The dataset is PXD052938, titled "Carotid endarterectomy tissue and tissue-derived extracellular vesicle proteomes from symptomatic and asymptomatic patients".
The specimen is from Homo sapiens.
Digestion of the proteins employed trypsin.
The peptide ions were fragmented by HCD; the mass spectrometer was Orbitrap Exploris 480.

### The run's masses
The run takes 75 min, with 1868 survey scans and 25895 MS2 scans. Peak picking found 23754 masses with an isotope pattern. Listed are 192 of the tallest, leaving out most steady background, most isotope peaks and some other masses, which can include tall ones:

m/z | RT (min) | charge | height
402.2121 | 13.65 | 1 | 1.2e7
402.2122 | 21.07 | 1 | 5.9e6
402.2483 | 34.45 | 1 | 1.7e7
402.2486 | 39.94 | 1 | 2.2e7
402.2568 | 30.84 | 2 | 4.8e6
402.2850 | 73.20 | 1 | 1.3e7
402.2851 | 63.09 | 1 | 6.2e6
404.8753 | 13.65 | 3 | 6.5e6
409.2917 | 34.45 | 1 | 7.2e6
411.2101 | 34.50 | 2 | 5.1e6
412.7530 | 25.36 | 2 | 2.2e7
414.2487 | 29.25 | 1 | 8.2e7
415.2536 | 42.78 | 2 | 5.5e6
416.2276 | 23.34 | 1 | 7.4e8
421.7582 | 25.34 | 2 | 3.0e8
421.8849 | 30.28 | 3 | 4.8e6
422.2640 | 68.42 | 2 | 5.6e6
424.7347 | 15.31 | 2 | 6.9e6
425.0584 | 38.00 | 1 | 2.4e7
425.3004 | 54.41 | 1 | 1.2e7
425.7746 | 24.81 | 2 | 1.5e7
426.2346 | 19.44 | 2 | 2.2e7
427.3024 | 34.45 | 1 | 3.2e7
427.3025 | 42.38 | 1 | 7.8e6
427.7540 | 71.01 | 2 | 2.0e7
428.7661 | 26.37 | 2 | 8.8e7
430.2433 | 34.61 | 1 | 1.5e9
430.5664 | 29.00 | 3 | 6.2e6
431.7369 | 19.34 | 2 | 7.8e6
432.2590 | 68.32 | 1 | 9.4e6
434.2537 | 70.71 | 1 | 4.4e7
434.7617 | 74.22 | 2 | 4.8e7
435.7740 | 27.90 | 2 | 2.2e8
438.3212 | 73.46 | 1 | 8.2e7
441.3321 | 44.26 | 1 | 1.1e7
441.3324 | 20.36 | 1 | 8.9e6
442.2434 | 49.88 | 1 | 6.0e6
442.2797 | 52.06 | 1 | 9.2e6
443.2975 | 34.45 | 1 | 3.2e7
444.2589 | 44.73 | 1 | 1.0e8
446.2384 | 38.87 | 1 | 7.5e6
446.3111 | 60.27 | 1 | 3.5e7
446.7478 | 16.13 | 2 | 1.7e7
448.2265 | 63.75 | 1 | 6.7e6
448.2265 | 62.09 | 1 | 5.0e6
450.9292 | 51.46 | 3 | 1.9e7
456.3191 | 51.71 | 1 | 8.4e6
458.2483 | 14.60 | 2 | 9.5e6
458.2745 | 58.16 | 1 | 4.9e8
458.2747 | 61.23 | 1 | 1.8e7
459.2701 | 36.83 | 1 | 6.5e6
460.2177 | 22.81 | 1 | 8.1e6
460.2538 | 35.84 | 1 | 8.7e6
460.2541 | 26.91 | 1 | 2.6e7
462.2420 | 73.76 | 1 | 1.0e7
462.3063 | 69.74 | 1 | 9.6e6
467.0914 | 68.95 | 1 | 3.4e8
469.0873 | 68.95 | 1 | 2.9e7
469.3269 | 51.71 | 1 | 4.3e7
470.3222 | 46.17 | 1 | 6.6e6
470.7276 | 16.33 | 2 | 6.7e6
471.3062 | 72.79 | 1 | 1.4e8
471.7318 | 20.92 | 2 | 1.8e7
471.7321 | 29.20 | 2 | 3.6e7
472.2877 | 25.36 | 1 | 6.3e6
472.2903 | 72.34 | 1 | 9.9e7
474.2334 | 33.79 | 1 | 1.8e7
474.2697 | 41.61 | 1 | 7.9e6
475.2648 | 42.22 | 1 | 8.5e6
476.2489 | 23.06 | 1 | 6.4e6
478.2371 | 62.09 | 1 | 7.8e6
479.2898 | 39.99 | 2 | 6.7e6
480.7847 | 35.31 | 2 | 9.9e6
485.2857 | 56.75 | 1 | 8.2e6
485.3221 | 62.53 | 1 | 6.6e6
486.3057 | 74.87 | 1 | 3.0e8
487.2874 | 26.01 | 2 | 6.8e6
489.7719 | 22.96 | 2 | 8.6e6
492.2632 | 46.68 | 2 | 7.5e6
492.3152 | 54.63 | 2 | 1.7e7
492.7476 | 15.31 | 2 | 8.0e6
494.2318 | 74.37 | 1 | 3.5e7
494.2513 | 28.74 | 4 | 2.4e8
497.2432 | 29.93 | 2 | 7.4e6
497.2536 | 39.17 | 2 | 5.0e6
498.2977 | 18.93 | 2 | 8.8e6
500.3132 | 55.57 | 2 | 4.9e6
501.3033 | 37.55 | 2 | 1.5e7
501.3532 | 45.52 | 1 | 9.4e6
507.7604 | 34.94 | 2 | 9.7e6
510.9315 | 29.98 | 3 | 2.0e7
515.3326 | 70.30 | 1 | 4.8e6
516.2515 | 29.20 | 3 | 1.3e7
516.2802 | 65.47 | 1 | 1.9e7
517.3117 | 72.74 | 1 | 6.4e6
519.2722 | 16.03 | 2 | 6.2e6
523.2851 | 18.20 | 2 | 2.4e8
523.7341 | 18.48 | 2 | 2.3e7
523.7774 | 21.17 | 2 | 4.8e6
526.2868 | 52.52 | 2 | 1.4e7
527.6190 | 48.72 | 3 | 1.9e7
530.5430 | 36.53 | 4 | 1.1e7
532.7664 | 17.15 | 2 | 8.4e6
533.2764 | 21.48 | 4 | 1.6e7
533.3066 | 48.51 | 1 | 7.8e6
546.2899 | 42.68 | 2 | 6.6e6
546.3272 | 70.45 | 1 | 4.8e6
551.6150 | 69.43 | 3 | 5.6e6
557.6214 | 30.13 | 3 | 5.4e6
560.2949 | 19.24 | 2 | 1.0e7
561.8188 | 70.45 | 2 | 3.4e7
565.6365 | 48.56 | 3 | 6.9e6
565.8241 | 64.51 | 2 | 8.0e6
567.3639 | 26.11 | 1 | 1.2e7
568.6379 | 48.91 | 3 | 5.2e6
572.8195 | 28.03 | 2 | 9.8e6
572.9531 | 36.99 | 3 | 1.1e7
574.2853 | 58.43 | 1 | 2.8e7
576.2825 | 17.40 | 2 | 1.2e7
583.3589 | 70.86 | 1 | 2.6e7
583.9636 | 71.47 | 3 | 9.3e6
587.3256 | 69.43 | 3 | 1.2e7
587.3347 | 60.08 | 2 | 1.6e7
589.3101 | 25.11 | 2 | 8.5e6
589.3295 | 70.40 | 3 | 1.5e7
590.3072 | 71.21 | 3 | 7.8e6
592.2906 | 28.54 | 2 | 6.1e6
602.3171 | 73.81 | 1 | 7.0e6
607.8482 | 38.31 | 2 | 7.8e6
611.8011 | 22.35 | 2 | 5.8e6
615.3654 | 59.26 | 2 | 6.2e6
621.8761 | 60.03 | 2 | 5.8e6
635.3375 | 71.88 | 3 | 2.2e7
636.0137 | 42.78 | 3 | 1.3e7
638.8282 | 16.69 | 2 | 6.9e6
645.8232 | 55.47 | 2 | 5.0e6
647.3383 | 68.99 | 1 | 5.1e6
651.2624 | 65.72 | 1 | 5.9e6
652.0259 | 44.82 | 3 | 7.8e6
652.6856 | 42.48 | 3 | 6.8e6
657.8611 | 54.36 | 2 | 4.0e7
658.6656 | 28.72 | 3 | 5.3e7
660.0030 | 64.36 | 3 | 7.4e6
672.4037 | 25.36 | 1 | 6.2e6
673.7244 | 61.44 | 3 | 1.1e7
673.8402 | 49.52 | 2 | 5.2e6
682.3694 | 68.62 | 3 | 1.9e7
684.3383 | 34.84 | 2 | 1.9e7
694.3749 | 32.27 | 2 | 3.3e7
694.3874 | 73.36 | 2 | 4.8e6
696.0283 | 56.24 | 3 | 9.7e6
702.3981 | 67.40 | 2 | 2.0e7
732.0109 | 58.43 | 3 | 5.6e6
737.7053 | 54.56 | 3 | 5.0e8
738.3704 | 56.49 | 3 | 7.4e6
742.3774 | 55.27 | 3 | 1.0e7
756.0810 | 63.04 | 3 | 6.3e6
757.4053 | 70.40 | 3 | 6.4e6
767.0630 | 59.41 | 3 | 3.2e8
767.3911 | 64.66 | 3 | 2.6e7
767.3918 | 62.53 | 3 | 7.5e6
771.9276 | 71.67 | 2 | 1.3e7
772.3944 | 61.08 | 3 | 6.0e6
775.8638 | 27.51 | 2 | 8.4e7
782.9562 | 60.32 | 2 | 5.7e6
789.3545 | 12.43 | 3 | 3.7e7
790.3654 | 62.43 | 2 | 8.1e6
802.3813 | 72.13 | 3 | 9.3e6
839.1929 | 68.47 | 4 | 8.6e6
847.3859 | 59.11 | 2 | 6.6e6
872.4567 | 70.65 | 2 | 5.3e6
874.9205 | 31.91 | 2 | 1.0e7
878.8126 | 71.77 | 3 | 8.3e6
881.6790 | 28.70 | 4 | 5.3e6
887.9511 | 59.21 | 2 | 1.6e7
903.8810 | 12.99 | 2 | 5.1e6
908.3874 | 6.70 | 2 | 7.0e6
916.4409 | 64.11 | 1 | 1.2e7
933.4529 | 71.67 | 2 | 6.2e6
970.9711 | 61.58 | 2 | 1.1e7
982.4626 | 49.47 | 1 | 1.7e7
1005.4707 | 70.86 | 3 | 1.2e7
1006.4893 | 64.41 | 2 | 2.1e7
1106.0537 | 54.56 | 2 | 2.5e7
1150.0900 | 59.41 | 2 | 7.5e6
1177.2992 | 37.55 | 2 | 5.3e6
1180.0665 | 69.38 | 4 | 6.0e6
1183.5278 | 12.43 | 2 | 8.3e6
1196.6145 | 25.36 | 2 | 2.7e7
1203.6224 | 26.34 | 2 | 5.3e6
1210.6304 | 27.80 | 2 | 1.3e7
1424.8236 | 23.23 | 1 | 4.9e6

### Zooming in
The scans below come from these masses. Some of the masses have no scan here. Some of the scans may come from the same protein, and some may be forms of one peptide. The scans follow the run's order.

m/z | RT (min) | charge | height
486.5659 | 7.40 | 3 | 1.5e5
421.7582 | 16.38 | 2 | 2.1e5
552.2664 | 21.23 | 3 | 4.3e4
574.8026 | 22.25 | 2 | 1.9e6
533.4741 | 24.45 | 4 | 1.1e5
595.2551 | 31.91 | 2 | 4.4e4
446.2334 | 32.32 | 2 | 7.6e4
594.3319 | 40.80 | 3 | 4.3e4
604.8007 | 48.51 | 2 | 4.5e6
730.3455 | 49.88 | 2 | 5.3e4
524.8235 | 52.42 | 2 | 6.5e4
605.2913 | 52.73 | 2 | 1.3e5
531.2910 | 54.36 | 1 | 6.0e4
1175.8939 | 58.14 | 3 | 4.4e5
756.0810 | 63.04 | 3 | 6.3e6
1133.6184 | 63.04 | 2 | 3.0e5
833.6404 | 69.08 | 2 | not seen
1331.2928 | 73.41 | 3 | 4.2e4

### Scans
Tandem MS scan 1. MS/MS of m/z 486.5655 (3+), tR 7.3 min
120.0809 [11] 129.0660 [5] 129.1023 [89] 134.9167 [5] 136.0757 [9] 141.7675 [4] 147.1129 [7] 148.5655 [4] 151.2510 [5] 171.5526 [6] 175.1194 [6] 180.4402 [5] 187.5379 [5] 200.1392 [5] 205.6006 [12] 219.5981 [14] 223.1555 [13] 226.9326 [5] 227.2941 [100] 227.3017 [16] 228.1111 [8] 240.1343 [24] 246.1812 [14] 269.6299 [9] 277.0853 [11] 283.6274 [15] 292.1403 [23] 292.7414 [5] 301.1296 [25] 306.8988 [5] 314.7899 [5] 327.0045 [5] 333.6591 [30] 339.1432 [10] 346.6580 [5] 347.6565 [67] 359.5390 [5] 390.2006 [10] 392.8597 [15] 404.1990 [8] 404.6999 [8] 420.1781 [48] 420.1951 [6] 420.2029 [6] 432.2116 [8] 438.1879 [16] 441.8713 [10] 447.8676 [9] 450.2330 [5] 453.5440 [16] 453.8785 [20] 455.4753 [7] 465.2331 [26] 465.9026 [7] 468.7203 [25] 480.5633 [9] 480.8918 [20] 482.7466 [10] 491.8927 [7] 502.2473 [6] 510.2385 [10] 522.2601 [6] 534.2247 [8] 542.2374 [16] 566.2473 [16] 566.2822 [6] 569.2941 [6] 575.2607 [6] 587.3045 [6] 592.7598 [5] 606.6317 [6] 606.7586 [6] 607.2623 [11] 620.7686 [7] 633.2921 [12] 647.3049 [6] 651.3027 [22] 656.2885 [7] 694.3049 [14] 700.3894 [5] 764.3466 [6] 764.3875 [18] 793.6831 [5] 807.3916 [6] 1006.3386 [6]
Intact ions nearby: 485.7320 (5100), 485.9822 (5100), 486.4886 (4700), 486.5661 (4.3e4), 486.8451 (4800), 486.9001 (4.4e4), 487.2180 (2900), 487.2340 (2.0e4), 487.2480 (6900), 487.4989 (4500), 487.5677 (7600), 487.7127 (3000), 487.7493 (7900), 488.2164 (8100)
Peak labels: y2 at 246.1812 | y4 at 522.2601 | y5 at 651.3027 | y6 at 764.3875 | b2 at 301.1296 | b3 at 438.1879 | b3^2 at 219.5981 | b4 at 566.2473 | b4^2 at 283.6274 | b5 at 694.3049 | b5^2 at 347.6565 | b6 at 807.3916 | b6^2 at 404.1990 | b7^2 at 468.7203 | b8^2 at 542.2374 | b9^2 at 606.7586 | y5-CH4SO at 587.3045 | y5-H2O at 633.2921 | y6-CH4SO at 700.3894 | y8-NH3^2 at 502.2473 | b3-H2O at 420.1781 | b5-NH3^2 at 339.1432 | p-CH4SO^3 at 465.2331 | p-H2O^3 at 480.5633 | p-NH3^3 at 480.8918 | int EM[+15.9949]EK at 534.2247 | Imm-Y at 136.0757 | b6^2+i at 404.6999
Peptide call: HYHQQIEM[+15.9949]EKV - 0.99

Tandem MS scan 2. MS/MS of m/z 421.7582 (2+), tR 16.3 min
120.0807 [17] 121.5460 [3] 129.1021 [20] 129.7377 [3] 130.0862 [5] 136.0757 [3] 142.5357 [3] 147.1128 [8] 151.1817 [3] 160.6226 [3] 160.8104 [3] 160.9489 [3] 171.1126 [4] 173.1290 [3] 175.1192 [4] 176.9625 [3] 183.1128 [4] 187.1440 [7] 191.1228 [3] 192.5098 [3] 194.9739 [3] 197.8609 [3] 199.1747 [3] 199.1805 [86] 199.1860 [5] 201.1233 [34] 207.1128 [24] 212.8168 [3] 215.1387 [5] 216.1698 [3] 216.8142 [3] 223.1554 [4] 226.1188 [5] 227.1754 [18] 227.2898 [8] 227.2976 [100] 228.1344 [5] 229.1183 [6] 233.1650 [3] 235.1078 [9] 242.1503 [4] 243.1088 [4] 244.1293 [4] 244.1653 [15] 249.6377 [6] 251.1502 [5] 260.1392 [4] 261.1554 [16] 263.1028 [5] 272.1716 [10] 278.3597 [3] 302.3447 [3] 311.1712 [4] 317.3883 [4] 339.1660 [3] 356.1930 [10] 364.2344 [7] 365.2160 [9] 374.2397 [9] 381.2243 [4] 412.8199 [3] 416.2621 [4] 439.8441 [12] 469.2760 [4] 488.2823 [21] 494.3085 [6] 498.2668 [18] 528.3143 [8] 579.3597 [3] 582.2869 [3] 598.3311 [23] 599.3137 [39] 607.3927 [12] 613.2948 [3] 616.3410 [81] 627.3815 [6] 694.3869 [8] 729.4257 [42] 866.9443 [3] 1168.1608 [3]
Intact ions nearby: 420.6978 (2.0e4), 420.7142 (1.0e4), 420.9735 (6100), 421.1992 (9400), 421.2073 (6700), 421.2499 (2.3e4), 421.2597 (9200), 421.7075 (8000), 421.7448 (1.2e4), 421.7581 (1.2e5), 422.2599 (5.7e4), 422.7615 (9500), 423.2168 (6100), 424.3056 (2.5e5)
Peak labels: y1 at 147.1128 | y2 at 261.1554 | y3 at 374.2397 | y4 at 488.2823 | y5 at 616.3410 | y6 at 729.4257 | y6^2 at 365.2160 | b2 at 227.1754 | b4 at 469.2760 | y1-H2O at 129.1021 | y1-NH3 at 130.0862 | y2-NH3 at 244.1293 | y5-NH3 at 599.3137 | a2 at 199.1805 | int LQN at 356.1930
Peptide call: LLQNLNK - 0.99

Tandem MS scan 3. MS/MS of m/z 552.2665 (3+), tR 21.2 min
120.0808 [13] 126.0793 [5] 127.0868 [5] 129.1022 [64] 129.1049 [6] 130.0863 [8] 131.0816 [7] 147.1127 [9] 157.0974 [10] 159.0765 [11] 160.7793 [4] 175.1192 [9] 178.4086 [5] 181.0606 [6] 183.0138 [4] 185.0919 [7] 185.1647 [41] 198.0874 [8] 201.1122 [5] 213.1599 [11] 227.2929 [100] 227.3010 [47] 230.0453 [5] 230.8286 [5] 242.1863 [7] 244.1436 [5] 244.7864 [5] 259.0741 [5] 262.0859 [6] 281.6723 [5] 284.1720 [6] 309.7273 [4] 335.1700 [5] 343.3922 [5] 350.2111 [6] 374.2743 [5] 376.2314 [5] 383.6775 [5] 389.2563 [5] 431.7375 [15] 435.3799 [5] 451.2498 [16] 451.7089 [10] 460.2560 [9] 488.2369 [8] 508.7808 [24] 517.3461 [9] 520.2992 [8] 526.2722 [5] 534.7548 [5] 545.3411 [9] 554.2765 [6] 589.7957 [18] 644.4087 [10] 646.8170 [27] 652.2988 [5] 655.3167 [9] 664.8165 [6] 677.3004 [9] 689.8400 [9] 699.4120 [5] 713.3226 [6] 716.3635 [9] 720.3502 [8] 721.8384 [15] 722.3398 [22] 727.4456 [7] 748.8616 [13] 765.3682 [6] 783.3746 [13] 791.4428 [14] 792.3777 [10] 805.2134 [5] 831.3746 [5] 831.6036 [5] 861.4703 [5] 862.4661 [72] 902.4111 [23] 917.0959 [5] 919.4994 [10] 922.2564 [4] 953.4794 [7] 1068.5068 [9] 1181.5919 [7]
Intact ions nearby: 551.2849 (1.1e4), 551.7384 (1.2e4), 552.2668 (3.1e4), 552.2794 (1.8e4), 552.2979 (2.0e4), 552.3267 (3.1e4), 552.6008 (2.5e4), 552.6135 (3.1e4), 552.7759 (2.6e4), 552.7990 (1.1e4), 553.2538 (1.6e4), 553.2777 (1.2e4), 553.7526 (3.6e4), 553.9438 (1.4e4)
Peak labels: y1 at 147.1127 | y4 at 517.3461 | y9^2 at 554.2765 | y10^2 at 589.7957 | y11^2 at 646.8170 | y12^2 at 720.3502 | y13^2 at 748.8616 | y14^2 at 792.3777 | b2 at 159.0765 | y1-H2O at 129.1022 | y1-NH3 at 130.0863 | y6-NH3 at 699.4120 | y6-NH3^2 at 350.2111 | y14-H2O^2 at 783.3746 | b3-H2O at 198.0874 | a2 at 131.0816 | Imm-F at 120.0808
Peptide call: ASGFNAM[+15.9949]EDAQTLRK - 0.99

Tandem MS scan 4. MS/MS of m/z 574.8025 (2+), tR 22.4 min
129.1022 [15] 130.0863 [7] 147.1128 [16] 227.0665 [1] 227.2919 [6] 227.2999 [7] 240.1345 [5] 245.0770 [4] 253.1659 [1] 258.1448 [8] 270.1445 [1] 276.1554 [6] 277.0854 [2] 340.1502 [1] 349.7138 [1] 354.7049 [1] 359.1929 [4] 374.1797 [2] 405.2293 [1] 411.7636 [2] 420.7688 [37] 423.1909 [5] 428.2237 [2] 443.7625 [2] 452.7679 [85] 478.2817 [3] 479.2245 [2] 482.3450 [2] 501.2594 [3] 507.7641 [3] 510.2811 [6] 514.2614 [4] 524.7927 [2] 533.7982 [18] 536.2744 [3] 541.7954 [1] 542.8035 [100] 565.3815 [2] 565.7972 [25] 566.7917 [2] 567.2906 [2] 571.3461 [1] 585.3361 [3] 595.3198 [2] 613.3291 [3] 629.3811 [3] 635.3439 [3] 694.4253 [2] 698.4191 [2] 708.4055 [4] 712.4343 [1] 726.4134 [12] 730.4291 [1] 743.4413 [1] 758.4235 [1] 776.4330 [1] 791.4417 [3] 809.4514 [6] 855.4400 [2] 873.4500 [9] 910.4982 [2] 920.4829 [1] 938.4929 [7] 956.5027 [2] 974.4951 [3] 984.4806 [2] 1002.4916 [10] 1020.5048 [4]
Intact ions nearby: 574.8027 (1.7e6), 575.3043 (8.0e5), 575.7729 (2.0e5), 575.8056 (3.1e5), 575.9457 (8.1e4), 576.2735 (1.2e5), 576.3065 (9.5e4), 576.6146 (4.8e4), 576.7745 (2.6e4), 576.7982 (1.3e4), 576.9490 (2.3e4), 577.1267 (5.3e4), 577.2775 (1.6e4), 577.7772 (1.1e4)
Peak labels: y1 at 147.1128 | y2 at 276.1554 | y3 at 423.1909 | y4 at 536.2744 | y5 at 635.3439 | y6 at 791.4417 | y7^2 at 452.7679 | y8^2 at 510.2811 | b2 at 245.0770 | b4 at 514.2614 | b5 at 613.3291 | b6 at 726.4134 | b7 at 873.4500 | b8 at 1002.4916 | y1-H2O at 129.1022 | y1-NH3 at 130.0863 | y2-H2O at 258.1448 | y3-CH4SO at 359.1929 | y5-CH4SO at 571.3461 | y7-CH4SO^2 at 420.7688 | y7-H2O^2 at 443.7625 | y8-CH4SO^2 at 478.2817 | b2-H2O at 227.0665 | b3-H2O at 340.1502 | b5-H2O at 595.3198 | b6-H2O at 708.4055 | b6-H2O^2 at 354.7049 | b7-CH4SO at 809.4514 | b7-H2O at 855.4400 | b7-H2O^2 at 428.2237 | b8-CH4SO at 938.4929 | b8-H2O at 984.4806 | a5 at 585.3361 | a6 at 698.4191 | a8 at 974.4951 | p-CH4SO^2 at 542.8035 | p-H2O^2 at 565.7972 | int M[+15.9949]E at 277.0854 | int LRVL at 482.3450
Peptide call: EDLRVLM[+15.9949]EK - 0.99

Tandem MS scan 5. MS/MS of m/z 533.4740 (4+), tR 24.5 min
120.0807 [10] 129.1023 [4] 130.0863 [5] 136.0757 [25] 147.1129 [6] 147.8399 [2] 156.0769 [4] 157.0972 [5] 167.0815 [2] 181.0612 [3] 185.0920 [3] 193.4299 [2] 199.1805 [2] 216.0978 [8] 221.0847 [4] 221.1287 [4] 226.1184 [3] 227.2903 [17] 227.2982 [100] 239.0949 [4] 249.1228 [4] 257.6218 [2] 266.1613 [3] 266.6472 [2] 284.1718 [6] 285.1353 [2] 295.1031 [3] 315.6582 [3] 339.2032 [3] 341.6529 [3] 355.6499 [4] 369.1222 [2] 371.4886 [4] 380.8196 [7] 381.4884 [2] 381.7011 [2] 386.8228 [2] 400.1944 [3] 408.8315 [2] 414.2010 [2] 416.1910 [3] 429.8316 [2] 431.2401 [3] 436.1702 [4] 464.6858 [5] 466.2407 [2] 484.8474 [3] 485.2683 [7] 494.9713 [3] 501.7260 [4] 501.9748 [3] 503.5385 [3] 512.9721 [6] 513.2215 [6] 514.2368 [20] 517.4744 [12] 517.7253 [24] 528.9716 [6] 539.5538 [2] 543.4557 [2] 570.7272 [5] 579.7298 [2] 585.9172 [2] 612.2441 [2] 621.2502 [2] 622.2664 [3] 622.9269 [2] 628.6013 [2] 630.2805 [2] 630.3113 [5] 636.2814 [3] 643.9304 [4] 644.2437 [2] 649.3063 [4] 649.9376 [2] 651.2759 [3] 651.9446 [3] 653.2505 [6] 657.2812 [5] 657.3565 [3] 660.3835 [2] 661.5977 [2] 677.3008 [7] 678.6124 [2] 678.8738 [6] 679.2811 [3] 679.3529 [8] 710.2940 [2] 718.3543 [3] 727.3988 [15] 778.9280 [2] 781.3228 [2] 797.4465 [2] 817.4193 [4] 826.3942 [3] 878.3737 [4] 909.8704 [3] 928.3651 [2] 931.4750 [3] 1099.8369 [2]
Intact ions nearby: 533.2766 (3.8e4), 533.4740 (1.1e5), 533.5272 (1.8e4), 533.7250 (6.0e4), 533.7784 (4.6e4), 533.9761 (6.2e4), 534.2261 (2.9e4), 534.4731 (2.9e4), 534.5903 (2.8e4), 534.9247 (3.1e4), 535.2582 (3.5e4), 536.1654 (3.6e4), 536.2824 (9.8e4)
Peak labels: y1 at 147.1129 | y2 at 284.1718 | y3 at 431.2401 | y4^2 at 266.6472 | y5 at 679.3529 | y14^2 at 909.8704 | y16^3 at 678.6124 | b2 at 185.0920 | b6 at 710.2940 | b6^2 at 355.6499 | b7 at 781.3228 | b8 at 928.3651 | b8^2 at 464.6858 | b10^2 at 579.7298 | y1-H2O at 129.1023 | y1-NH3 at 130.0863 | y2-H2O at 266.1613 | b2-H2O at 167.0815 | b10-H2O^2 at 570.7272 | a2 at 157.0972 | p-CH4SO^4 at 517.4744 | p-H2O^4 at 528.9716 | Imm-F at 120.0807 | p-CH4SO^4+i at 517.7253
Peptide call: PSQMEHAM[+15.9949]ETM[+31.9898]MFTFHK - 0.45; alternatively PSQMEHAMETM[+31.9898]M[+15.9949]FTFHK - 0.15; alternatively PSQMEHAM[+31.9898]ETMM[+15.9949]FTFHK - 0.10; alternatively something else - 0.30
The site of the modification is ambiguous.

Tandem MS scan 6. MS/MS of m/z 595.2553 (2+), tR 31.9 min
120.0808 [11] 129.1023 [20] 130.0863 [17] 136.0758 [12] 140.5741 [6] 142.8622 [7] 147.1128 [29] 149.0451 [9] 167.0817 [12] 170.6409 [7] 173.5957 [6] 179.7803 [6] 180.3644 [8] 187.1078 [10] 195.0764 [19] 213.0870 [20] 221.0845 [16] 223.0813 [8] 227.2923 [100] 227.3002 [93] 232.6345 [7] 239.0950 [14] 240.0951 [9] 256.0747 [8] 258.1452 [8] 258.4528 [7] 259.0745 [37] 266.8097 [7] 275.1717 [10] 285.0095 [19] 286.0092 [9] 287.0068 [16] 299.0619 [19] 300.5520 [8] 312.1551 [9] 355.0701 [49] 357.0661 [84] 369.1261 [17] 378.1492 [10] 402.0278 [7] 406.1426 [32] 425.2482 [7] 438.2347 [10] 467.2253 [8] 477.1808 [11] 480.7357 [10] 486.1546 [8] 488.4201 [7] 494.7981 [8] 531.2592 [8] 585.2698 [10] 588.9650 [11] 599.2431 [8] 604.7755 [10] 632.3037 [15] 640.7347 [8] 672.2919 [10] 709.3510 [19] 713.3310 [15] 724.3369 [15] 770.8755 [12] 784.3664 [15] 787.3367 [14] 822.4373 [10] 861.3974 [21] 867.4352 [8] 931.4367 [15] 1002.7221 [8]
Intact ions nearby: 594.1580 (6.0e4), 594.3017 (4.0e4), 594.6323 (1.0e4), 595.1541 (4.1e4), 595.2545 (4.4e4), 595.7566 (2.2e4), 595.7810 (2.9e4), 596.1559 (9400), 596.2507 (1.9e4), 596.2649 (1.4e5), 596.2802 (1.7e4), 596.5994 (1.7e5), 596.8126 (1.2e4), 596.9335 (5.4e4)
Peak labels: y1 at 147.1128 | y2 at 275.1717 | y3 at 438.2347 | y4 at 585.2698 | y5 at 713.3310 | y6 at 784.3664 | y7 at 931.4367 | b2 at 259.0745 | b3 at 406.1426 | b4 at 477.1808 | y1-H2O at 129.1023 | y1-NH3 at 130.0863 | y2-NH3 at 258.1452 | y7-CH4SO at 867.4352 | b2-CH4SO at 195.0764 | a3 at 378.1492 | Imm-F at 120.0808 | Imm-Y at 136.0758
Peptide call: [-17.0265]-QM[+15.9949]FAQM[+15.9949]YQK - 0.99

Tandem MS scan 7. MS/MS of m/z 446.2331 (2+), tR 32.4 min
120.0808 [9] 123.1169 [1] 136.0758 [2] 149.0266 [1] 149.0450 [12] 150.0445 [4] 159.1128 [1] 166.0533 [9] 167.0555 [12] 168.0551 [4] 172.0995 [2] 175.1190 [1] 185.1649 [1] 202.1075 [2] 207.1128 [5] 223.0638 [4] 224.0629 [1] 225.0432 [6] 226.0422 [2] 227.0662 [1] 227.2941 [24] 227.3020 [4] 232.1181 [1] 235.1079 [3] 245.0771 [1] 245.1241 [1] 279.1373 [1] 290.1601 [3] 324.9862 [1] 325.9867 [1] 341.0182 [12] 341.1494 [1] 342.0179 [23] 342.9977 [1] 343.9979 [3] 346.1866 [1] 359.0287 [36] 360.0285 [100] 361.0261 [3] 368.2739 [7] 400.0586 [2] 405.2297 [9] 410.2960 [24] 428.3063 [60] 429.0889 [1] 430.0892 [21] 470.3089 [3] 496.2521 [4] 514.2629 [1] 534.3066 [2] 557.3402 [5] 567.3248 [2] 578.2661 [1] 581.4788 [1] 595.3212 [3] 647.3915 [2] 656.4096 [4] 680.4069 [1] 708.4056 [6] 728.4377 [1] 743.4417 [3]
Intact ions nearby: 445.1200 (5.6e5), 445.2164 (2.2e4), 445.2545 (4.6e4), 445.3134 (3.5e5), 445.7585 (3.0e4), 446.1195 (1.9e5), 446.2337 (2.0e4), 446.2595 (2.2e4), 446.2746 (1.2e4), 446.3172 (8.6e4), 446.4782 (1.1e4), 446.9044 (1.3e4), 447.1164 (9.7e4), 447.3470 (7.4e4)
Relative to scan 4, this peptide measures about 257.14 Da lighter. The peaks in common include that scan's b2 and b4. Shifted by that mass: that scan's y3 to 166.0533 (y1 here), y4 to 279.1373 (y2 here), y6 to 534.3066 (y4 here).
Peak labels: y1 at 166.0533 | y2 at 279.1373 | y4 at 534.3066 | y5 at 647.3915 | b2 at 245.0771 | b4 at 514.2629 | y4-CH4SO at 470.3089 | b2-H2O at 227.0662 | b4-H2O at 496.2521 | b5-H2O at 595.3212 | b6-H2O at 708.4056
Peptide call: EDLRVLM[+15.9949] - 0.90

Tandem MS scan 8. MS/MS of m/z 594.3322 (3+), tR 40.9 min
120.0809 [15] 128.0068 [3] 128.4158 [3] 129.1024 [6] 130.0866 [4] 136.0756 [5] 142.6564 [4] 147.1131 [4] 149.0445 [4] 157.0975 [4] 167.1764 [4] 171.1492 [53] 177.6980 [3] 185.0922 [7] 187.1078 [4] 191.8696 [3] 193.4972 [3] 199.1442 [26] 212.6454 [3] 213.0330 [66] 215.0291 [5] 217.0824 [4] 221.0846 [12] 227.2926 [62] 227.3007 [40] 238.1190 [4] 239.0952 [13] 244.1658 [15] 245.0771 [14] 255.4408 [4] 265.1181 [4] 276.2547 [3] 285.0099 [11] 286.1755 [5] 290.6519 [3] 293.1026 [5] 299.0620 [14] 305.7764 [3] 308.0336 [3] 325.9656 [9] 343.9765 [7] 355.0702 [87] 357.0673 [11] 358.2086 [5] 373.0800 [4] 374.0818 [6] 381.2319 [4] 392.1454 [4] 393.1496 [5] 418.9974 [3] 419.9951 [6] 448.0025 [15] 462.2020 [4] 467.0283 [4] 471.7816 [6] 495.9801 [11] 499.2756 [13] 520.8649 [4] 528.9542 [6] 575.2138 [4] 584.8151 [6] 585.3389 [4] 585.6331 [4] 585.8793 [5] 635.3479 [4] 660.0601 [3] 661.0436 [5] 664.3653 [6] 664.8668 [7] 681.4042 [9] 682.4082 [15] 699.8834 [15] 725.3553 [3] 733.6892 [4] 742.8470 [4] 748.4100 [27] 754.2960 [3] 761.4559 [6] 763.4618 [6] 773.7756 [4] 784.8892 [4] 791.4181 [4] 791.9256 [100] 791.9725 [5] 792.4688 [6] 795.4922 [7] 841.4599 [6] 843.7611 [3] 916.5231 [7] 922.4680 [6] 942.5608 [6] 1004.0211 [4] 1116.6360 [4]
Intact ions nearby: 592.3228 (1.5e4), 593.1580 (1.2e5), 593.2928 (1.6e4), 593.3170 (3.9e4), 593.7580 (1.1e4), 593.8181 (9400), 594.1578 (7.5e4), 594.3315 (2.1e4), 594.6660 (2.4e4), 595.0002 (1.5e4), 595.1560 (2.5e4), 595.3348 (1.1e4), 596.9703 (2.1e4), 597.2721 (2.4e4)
Peak labels: y1 at 147.1131 | y2 at 244.1658 | y3 at 358.2086 | y11^2 at 664.3653 | y12^2 at 699.8834 | y13^2 at 748.4100 | y13^3 at 499.2756 | y14^2 at 791.9256 | y15^2 at 841.4599 | b2 at 199.1442 | b3 at 286.1755 | y1-H2O at 129.1024 | y1-NH3 at 130.0866 | a2 at 171.1492 | y11^2+i at 664.8668
Peptide call: VVSPALLDRETLENPK - 0.99

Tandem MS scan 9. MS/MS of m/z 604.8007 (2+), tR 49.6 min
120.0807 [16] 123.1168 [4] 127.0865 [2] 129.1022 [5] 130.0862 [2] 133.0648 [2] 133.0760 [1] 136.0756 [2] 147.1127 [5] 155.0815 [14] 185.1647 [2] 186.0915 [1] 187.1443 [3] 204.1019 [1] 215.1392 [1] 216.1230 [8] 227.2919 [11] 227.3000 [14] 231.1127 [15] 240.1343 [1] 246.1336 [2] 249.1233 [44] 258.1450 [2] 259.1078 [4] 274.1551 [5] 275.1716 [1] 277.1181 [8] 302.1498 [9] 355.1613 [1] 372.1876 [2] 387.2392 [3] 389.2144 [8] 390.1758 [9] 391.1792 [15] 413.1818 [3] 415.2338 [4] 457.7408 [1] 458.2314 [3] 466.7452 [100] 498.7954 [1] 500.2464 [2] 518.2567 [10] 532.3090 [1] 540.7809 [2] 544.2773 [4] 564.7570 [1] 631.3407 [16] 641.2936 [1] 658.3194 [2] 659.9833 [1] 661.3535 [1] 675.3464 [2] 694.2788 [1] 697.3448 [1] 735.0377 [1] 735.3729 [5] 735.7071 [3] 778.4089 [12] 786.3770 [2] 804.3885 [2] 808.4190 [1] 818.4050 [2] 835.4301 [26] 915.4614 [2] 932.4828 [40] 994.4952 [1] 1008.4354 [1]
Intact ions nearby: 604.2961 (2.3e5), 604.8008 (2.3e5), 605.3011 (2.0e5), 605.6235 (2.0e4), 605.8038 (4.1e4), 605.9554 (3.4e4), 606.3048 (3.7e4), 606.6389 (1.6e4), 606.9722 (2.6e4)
Peak labels: y1 at 147.1127 | y2 at 275.1716 | y3 at 389.2144 | y4 at 518.2567 | y5 at 631.3407 | y6 at 778.4089 | y7 at 835.4301 | y8 at 932.4828 | y8^2 at 466.7452 | b2 at 277.1181 | y1-H2O at 129.1022 | y1-NH3 at 130.0862 | y2-NH3 at 258.1450 | y3-NH3 at 372.1876 | y4-H2O at 500.2464 | y7-NH3 at 818.4050 | y8-NH3 at 915.4614 | y8-H2O^2 at 457.7408 | y8-NH3^2 at 458.2314 | b2-H2O at 259.1078 | b4-H2O at 413.1818 | a2 at 249.1233 | int PG-CO at 127.0865 | int PG at 155.0815 | int FPG at 302.1498 | int PGFL at 415.2338 | int PGFLE at 544.2773 | int PGFLEN at 658.3194 | Imm-F at 120.0807
Peptide call: EFPGFLENQK - 0.99

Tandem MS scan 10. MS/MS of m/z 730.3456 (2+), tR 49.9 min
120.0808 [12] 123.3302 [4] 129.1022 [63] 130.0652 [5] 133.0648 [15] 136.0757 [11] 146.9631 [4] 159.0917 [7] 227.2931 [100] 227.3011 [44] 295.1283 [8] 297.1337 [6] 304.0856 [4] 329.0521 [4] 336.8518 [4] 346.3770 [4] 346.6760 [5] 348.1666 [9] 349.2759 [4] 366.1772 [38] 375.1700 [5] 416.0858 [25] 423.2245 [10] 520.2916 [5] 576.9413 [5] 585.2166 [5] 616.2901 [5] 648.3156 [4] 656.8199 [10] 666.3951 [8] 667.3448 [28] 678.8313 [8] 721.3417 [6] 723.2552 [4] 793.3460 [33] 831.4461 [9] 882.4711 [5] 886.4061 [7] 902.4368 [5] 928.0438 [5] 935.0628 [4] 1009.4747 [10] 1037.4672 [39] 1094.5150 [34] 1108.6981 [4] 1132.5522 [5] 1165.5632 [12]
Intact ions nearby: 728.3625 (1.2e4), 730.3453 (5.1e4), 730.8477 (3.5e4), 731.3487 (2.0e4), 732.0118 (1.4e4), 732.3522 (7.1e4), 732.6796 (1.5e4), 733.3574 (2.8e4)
Peak labels: y2 at 295.1283 | y3 at 423.2245 | y5 at 667.3448 | y9 at 1094.5150 | y10^2 at 616.2901 | b3 at 366.1772 | b7 at 793.3460 | b9 at 1037.4672 | b10 at 1165.5632 | b11^2 at 656.8199 | b3-H2O at 348.1666 | a9 at 1009.4747 | p-H2O^2 at 721.3417 | int PFKF at 520.2916 | Imm-F at 120.0808
Peptide call: DLHPNTDPFKFE - 0.99

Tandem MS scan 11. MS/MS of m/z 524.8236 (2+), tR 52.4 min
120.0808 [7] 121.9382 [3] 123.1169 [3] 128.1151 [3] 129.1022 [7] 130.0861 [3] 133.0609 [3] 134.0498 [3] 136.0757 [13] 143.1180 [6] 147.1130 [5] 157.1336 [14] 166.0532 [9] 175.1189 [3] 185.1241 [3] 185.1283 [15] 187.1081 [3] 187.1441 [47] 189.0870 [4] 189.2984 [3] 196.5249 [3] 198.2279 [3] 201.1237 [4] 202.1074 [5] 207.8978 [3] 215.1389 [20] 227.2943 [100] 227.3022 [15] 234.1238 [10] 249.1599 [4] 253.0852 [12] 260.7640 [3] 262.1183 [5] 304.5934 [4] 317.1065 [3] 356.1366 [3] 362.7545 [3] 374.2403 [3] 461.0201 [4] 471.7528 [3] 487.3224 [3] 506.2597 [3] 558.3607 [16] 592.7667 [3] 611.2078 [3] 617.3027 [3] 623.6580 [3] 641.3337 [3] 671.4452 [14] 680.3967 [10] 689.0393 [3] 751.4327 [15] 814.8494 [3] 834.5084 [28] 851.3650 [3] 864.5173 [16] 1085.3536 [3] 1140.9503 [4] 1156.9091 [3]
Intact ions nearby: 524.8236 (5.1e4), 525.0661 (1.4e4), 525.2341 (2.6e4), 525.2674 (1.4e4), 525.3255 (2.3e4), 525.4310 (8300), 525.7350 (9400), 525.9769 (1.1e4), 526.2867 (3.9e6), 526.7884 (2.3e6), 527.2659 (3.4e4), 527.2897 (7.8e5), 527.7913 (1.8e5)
Peak labels: y1 at 147.1130 | y4 at 374.2403 | y5 at 487.3224 | y6 at 558.3607 | y7 at 671.4452 | y8 at 834.5084 | b2 at 215.1389 | y1-H2O at 129.1022 | y1-NH3 at 130.0861 | a2 at 187.1441 | Imm-Y at 136.0757
Peptide call: TLYLALGAVK - 0.99

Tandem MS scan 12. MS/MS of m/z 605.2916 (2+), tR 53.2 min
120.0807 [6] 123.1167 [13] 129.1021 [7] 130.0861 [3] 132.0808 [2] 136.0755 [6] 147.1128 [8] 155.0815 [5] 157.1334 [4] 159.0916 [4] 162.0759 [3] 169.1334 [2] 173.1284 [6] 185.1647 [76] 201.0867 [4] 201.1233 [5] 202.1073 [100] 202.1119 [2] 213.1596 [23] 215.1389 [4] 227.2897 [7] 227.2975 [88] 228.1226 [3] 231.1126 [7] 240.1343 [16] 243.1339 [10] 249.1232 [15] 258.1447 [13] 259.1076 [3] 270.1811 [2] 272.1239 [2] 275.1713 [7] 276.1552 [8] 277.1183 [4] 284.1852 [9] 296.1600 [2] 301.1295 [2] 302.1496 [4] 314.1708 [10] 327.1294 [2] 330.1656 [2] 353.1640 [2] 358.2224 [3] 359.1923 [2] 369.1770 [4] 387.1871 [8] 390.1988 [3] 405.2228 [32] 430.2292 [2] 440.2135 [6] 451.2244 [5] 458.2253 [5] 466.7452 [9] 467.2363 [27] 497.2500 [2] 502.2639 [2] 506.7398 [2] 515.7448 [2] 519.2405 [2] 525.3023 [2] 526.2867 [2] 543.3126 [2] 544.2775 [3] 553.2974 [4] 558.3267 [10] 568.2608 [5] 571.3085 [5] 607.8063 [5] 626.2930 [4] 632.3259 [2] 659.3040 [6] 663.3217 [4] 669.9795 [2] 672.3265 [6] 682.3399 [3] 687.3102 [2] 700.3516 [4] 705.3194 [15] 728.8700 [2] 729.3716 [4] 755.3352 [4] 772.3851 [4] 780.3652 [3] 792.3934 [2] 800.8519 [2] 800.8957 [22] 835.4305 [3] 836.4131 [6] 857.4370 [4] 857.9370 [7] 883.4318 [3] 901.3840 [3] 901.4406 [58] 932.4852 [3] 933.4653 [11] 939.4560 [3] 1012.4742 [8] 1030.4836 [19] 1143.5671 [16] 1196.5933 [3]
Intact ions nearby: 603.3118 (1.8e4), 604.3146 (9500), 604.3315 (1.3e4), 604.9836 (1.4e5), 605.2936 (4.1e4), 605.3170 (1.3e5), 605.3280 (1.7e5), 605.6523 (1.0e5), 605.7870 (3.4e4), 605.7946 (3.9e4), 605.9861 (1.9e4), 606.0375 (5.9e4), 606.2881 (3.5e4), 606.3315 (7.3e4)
Compared with scan 9, the neutral mass is about 0.98 Da heavier. Recurring here: that scan's b2, y1 and y2. Shifted by that mass: that scan's y3 to 390.1988, y4 to 519.2405, y5 to 632.3259, y7 to 836.4131, y8 to 933.4653.
Peak labels: y1 at 147.1128 | y2 at 275.1713 | y3 at 390.1988 | y4 at 519.2405 | y5 at 632.3259 | y7 at 836.4131 | y8 at 933.4653 | y8^2 at 467.2363 | b2 at 277.1183 | y1-H2O at 129.1021 | y1-NH3 at 130.0861 | y2-NH3 at 258.1447 | b2-H2O at 259.1076 | a2 at 249.1232 | Imm-F at 120.0807
Peptide call: EFPGFLEN[+0.9840]QK - 0.60; alternatively EFPGFLENQ[+0.9840]K - 0.30
The site of the modification is ambiguous.

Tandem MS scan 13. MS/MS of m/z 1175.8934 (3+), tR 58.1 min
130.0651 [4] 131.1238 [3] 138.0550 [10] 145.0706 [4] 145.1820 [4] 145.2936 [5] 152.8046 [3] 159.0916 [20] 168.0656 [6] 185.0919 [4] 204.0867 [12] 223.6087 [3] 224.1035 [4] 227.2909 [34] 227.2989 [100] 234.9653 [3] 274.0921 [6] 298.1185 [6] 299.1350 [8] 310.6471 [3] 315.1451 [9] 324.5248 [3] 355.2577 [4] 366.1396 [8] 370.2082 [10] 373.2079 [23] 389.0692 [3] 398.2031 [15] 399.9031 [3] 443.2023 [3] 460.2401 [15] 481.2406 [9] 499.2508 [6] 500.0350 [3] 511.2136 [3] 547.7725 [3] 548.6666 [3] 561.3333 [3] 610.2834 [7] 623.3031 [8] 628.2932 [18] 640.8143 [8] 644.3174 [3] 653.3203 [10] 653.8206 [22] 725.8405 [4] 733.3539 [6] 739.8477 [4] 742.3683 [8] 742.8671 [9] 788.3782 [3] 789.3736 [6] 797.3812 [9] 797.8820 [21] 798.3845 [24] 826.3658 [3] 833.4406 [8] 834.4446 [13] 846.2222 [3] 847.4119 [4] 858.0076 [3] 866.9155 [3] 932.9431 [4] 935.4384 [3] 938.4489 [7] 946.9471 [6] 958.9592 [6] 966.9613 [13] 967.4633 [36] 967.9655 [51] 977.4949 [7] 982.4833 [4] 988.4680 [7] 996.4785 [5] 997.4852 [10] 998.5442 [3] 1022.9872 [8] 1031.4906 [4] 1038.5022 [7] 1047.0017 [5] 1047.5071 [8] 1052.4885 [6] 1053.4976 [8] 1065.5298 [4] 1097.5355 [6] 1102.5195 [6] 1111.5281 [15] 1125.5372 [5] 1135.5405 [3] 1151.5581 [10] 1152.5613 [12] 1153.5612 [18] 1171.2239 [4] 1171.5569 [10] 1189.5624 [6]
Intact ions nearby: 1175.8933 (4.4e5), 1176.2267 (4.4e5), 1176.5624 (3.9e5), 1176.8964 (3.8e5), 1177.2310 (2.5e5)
Peak labels: none
Peptide call: not identified

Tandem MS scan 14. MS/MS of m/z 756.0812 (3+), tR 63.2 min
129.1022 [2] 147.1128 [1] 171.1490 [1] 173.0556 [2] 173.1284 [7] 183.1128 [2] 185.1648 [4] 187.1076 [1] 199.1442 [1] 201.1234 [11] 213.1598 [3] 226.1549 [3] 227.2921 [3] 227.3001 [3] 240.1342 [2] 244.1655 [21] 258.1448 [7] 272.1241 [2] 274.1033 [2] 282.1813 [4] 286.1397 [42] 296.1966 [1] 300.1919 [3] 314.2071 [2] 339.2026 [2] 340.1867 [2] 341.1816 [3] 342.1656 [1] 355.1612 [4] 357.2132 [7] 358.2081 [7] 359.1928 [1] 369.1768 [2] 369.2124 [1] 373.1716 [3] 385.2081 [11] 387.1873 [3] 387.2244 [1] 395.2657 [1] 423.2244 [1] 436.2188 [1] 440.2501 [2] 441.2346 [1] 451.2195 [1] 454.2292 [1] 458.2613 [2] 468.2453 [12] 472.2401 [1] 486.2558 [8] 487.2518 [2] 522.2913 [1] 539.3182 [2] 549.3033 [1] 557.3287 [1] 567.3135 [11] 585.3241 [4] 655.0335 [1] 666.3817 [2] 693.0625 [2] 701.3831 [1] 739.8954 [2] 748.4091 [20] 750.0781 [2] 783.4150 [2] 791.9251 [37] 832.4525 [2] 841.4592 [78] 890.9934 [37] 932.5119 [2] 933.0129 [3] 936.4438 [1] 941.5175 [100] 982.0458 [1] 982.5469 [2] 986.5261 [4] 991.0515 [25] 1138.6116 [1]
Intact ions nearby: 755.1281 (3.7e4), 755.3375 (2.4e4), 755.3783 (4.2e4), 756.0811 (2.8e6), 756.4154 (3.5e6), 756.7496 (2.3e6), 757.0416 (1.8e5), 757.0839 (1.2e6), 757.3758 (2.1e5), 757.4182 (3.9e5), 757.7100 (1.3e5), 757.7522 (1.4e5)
Against scan 8, this peptide measures about 485.25 Da heavier. Recurring here: that scan's y1, y2, y3, y13^2, y14^2 and y15^2.
Peak labels: y1 at 147.1128 | y2 at 244.1655 | y3 at 358.2081 | y4 at 487.2518 | y6 at 701.3831 | y8 at 986.5261 | y13^2 at 748.4091 | y14^2 at 791.9251 | y15^2 at 841.4592 | y16^2 at 890.9934 | y17^2 at 941.5175 | y18^2 at 991.0515 | b2 at 173.0556 | b3 at 286.1397 | b4 at 385.2081 | b5 at 486.2558 | b6 at 585.3241 | y1-H2O at 129.1022 | y2-H2O at 226.1549 | y3-NH3 at 341.1816 | y13-NH3^2 at 739.8954 | y15-H2O^2 at 832.4525 | y17-H2O^2 at 932.5119 | y17-NH3^2 at 933.0129 | y18-H2O^2 at 982.0458 | y18-NH3^2 at 982.5469 | b5-H2O at 468.2453 | b6-H2O at 567.3135 | b7-H2O at 666.3817 | a3 at 258.1448 | a4 at 357.2132 | a5 at 458.2613 | a6 at 557.3287 | p-H2O^3 at 750.0781 | int VV-CO at 171.1490 | int VT-CO at 173.1284 | int VT-H2O at 183.1128 | int IV-CO at 185.1648 | int VS at 187.1076 | int VV at 199.1442 | int VT at 201.1234 | int IV at 213.1598 | int PAL at 282.1813 | int IVT-H2O at 296.1966 | int VTV at 300.1919 | int IVT at 314.2071 | int SPAL at 369.2124 | int TVVS at 387.2244 | int PALL at 395.2657 | int LENP at 454.2292
Peptide call: GDIVTVVSPALLDRETLENPK - 0.99

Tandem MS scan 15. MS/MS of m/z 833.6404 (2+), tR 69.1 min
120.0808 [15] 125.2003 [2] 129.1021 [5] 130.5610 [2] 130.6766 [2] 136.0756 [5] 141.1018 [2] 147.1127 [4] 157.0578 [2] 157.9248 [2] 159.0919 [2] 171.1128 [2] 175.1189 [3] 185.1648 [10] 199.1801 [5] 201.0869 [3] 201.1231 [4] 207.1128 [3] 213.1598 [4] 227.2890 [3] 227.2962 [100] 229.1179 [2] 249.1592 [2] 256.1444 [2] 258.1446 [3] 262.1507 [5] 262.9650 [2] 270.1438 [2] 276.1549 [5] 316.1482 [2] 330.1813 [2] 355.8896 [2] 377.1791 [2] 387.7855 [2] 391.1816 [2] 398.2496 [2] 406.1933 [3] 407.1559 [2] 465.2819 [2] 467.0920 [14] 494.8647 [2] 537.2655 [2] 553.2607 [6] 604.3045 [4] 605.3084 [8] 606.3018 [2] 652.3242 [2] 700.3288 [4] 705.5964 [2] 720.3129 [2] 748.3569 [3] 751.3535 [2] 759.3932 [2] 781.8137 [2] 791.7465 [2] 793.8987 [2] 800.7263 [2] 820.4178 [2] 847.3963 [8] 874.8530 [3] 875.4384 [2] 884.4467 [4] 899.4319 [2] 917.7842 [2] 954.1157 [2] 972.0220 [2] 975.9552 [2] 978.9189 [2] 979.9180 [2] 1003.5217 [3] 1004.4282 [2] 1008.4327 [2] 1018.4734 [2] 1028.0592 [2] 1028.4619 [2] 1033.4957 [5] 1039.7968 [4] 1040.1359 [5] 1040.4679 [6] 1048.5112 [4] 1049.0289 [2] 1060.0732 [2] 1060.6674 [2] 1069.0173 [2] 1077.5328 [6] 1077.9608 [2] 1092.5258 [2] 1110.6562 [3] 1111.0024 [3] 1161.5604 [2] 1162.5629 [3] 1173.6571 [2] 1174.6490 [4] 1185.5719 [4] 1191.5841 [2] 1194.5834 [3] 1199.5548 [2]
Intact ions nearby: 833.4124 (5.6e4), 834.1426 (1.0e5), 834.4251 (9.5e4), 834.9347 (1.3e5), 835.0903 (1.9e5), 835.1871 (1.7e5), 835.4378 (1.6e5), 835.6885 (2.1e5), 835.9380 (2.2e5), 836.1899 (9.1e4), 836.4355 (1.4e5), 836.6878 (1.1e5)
Peak labels: none
Peptide call: unknown

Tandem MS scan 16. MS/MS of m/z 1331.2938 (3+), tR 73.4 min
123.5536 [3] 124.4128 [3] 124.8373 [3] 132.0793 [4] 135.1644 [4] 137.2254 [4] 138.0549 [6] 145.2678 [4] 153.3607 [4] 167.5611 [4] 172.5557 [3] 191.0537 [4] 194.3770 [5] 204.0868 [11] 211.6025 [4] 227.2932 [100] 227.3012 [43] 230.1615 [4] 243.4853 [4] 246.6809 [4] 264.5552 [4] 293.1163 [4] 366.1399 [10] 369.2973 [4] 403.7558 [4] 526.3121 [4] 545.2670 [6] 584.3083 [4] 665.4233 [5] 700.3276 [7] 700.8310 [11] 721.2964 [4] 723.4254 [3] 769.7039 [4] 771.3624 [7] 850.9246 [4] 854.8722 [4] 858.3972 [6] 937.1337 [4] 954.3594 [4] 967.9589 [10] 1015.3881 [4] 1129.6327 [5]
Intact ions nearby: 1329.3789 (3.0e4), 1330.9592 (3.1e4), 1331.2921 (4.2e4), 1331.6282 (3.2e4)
Peak labels: none
Peptide call: no reliable match

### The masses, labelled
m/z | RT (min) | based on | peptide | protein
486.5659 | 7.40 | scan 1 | HYHQQIEM[+15.9949]EKV | SUSD5
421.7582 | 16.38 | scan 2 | LLQNLNK | CDH13
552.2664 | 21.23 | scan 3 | ASGFNAM[+15.9949]EDAQTLRK | ANXA4
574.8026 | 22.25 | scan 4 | EDLRVLM[+15.9949]EK | S100A10
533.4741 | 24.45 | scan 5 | PSQMEHAM[+15.9949]ETM[+31.9898]MFTFHK (only a guess) | S100A10, if the peptide is right
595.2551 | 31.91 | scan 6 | [-17.0265]-QM[+15.9949]FAQM[+15.9949]YQK | ANXA7
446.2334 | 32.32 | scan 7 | EDLRVLM[+15.9949] | S100A10
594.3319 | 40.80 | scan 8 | VVSPALLDRETLENPK | CDH13
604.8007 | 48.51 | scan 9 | EFPGFLENQK | S100A10
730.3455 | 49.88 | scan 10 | DLHPNTDPFKFE | CDH13
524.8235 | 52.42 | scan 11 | TLYLALGAVK | ITGA9
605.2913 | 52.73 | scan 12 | EFPGFLEN[+0.9840]QK (site uncertain) | S100A10
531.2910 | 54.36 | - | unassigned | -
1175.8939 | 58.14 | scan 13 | unassigned | -
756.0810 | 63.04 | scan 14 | GDIVTVVSPALLDRETLENPK | CDH13
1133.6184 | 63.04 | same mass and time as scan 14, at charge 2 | GDIVTVVSPALLDRETLENPK | CDH13
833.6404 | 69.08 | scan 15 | unassigned | -
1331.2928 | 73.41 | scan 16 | unassigned | -

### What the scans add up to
- Scans 2, 8, 10 and 14: 4 peptides of Cadherin-13 (CDH13, P55290). These scans cover residues 306-326, 610-621 and 646-652 of its 713 residues.
- Scans 4, 7, 9 and 12: 3 peptides of Protein S100-A10 (S100A10, P60903). These scans cover residues 29-47 of its 97 residues. Scan 5 may belong here too.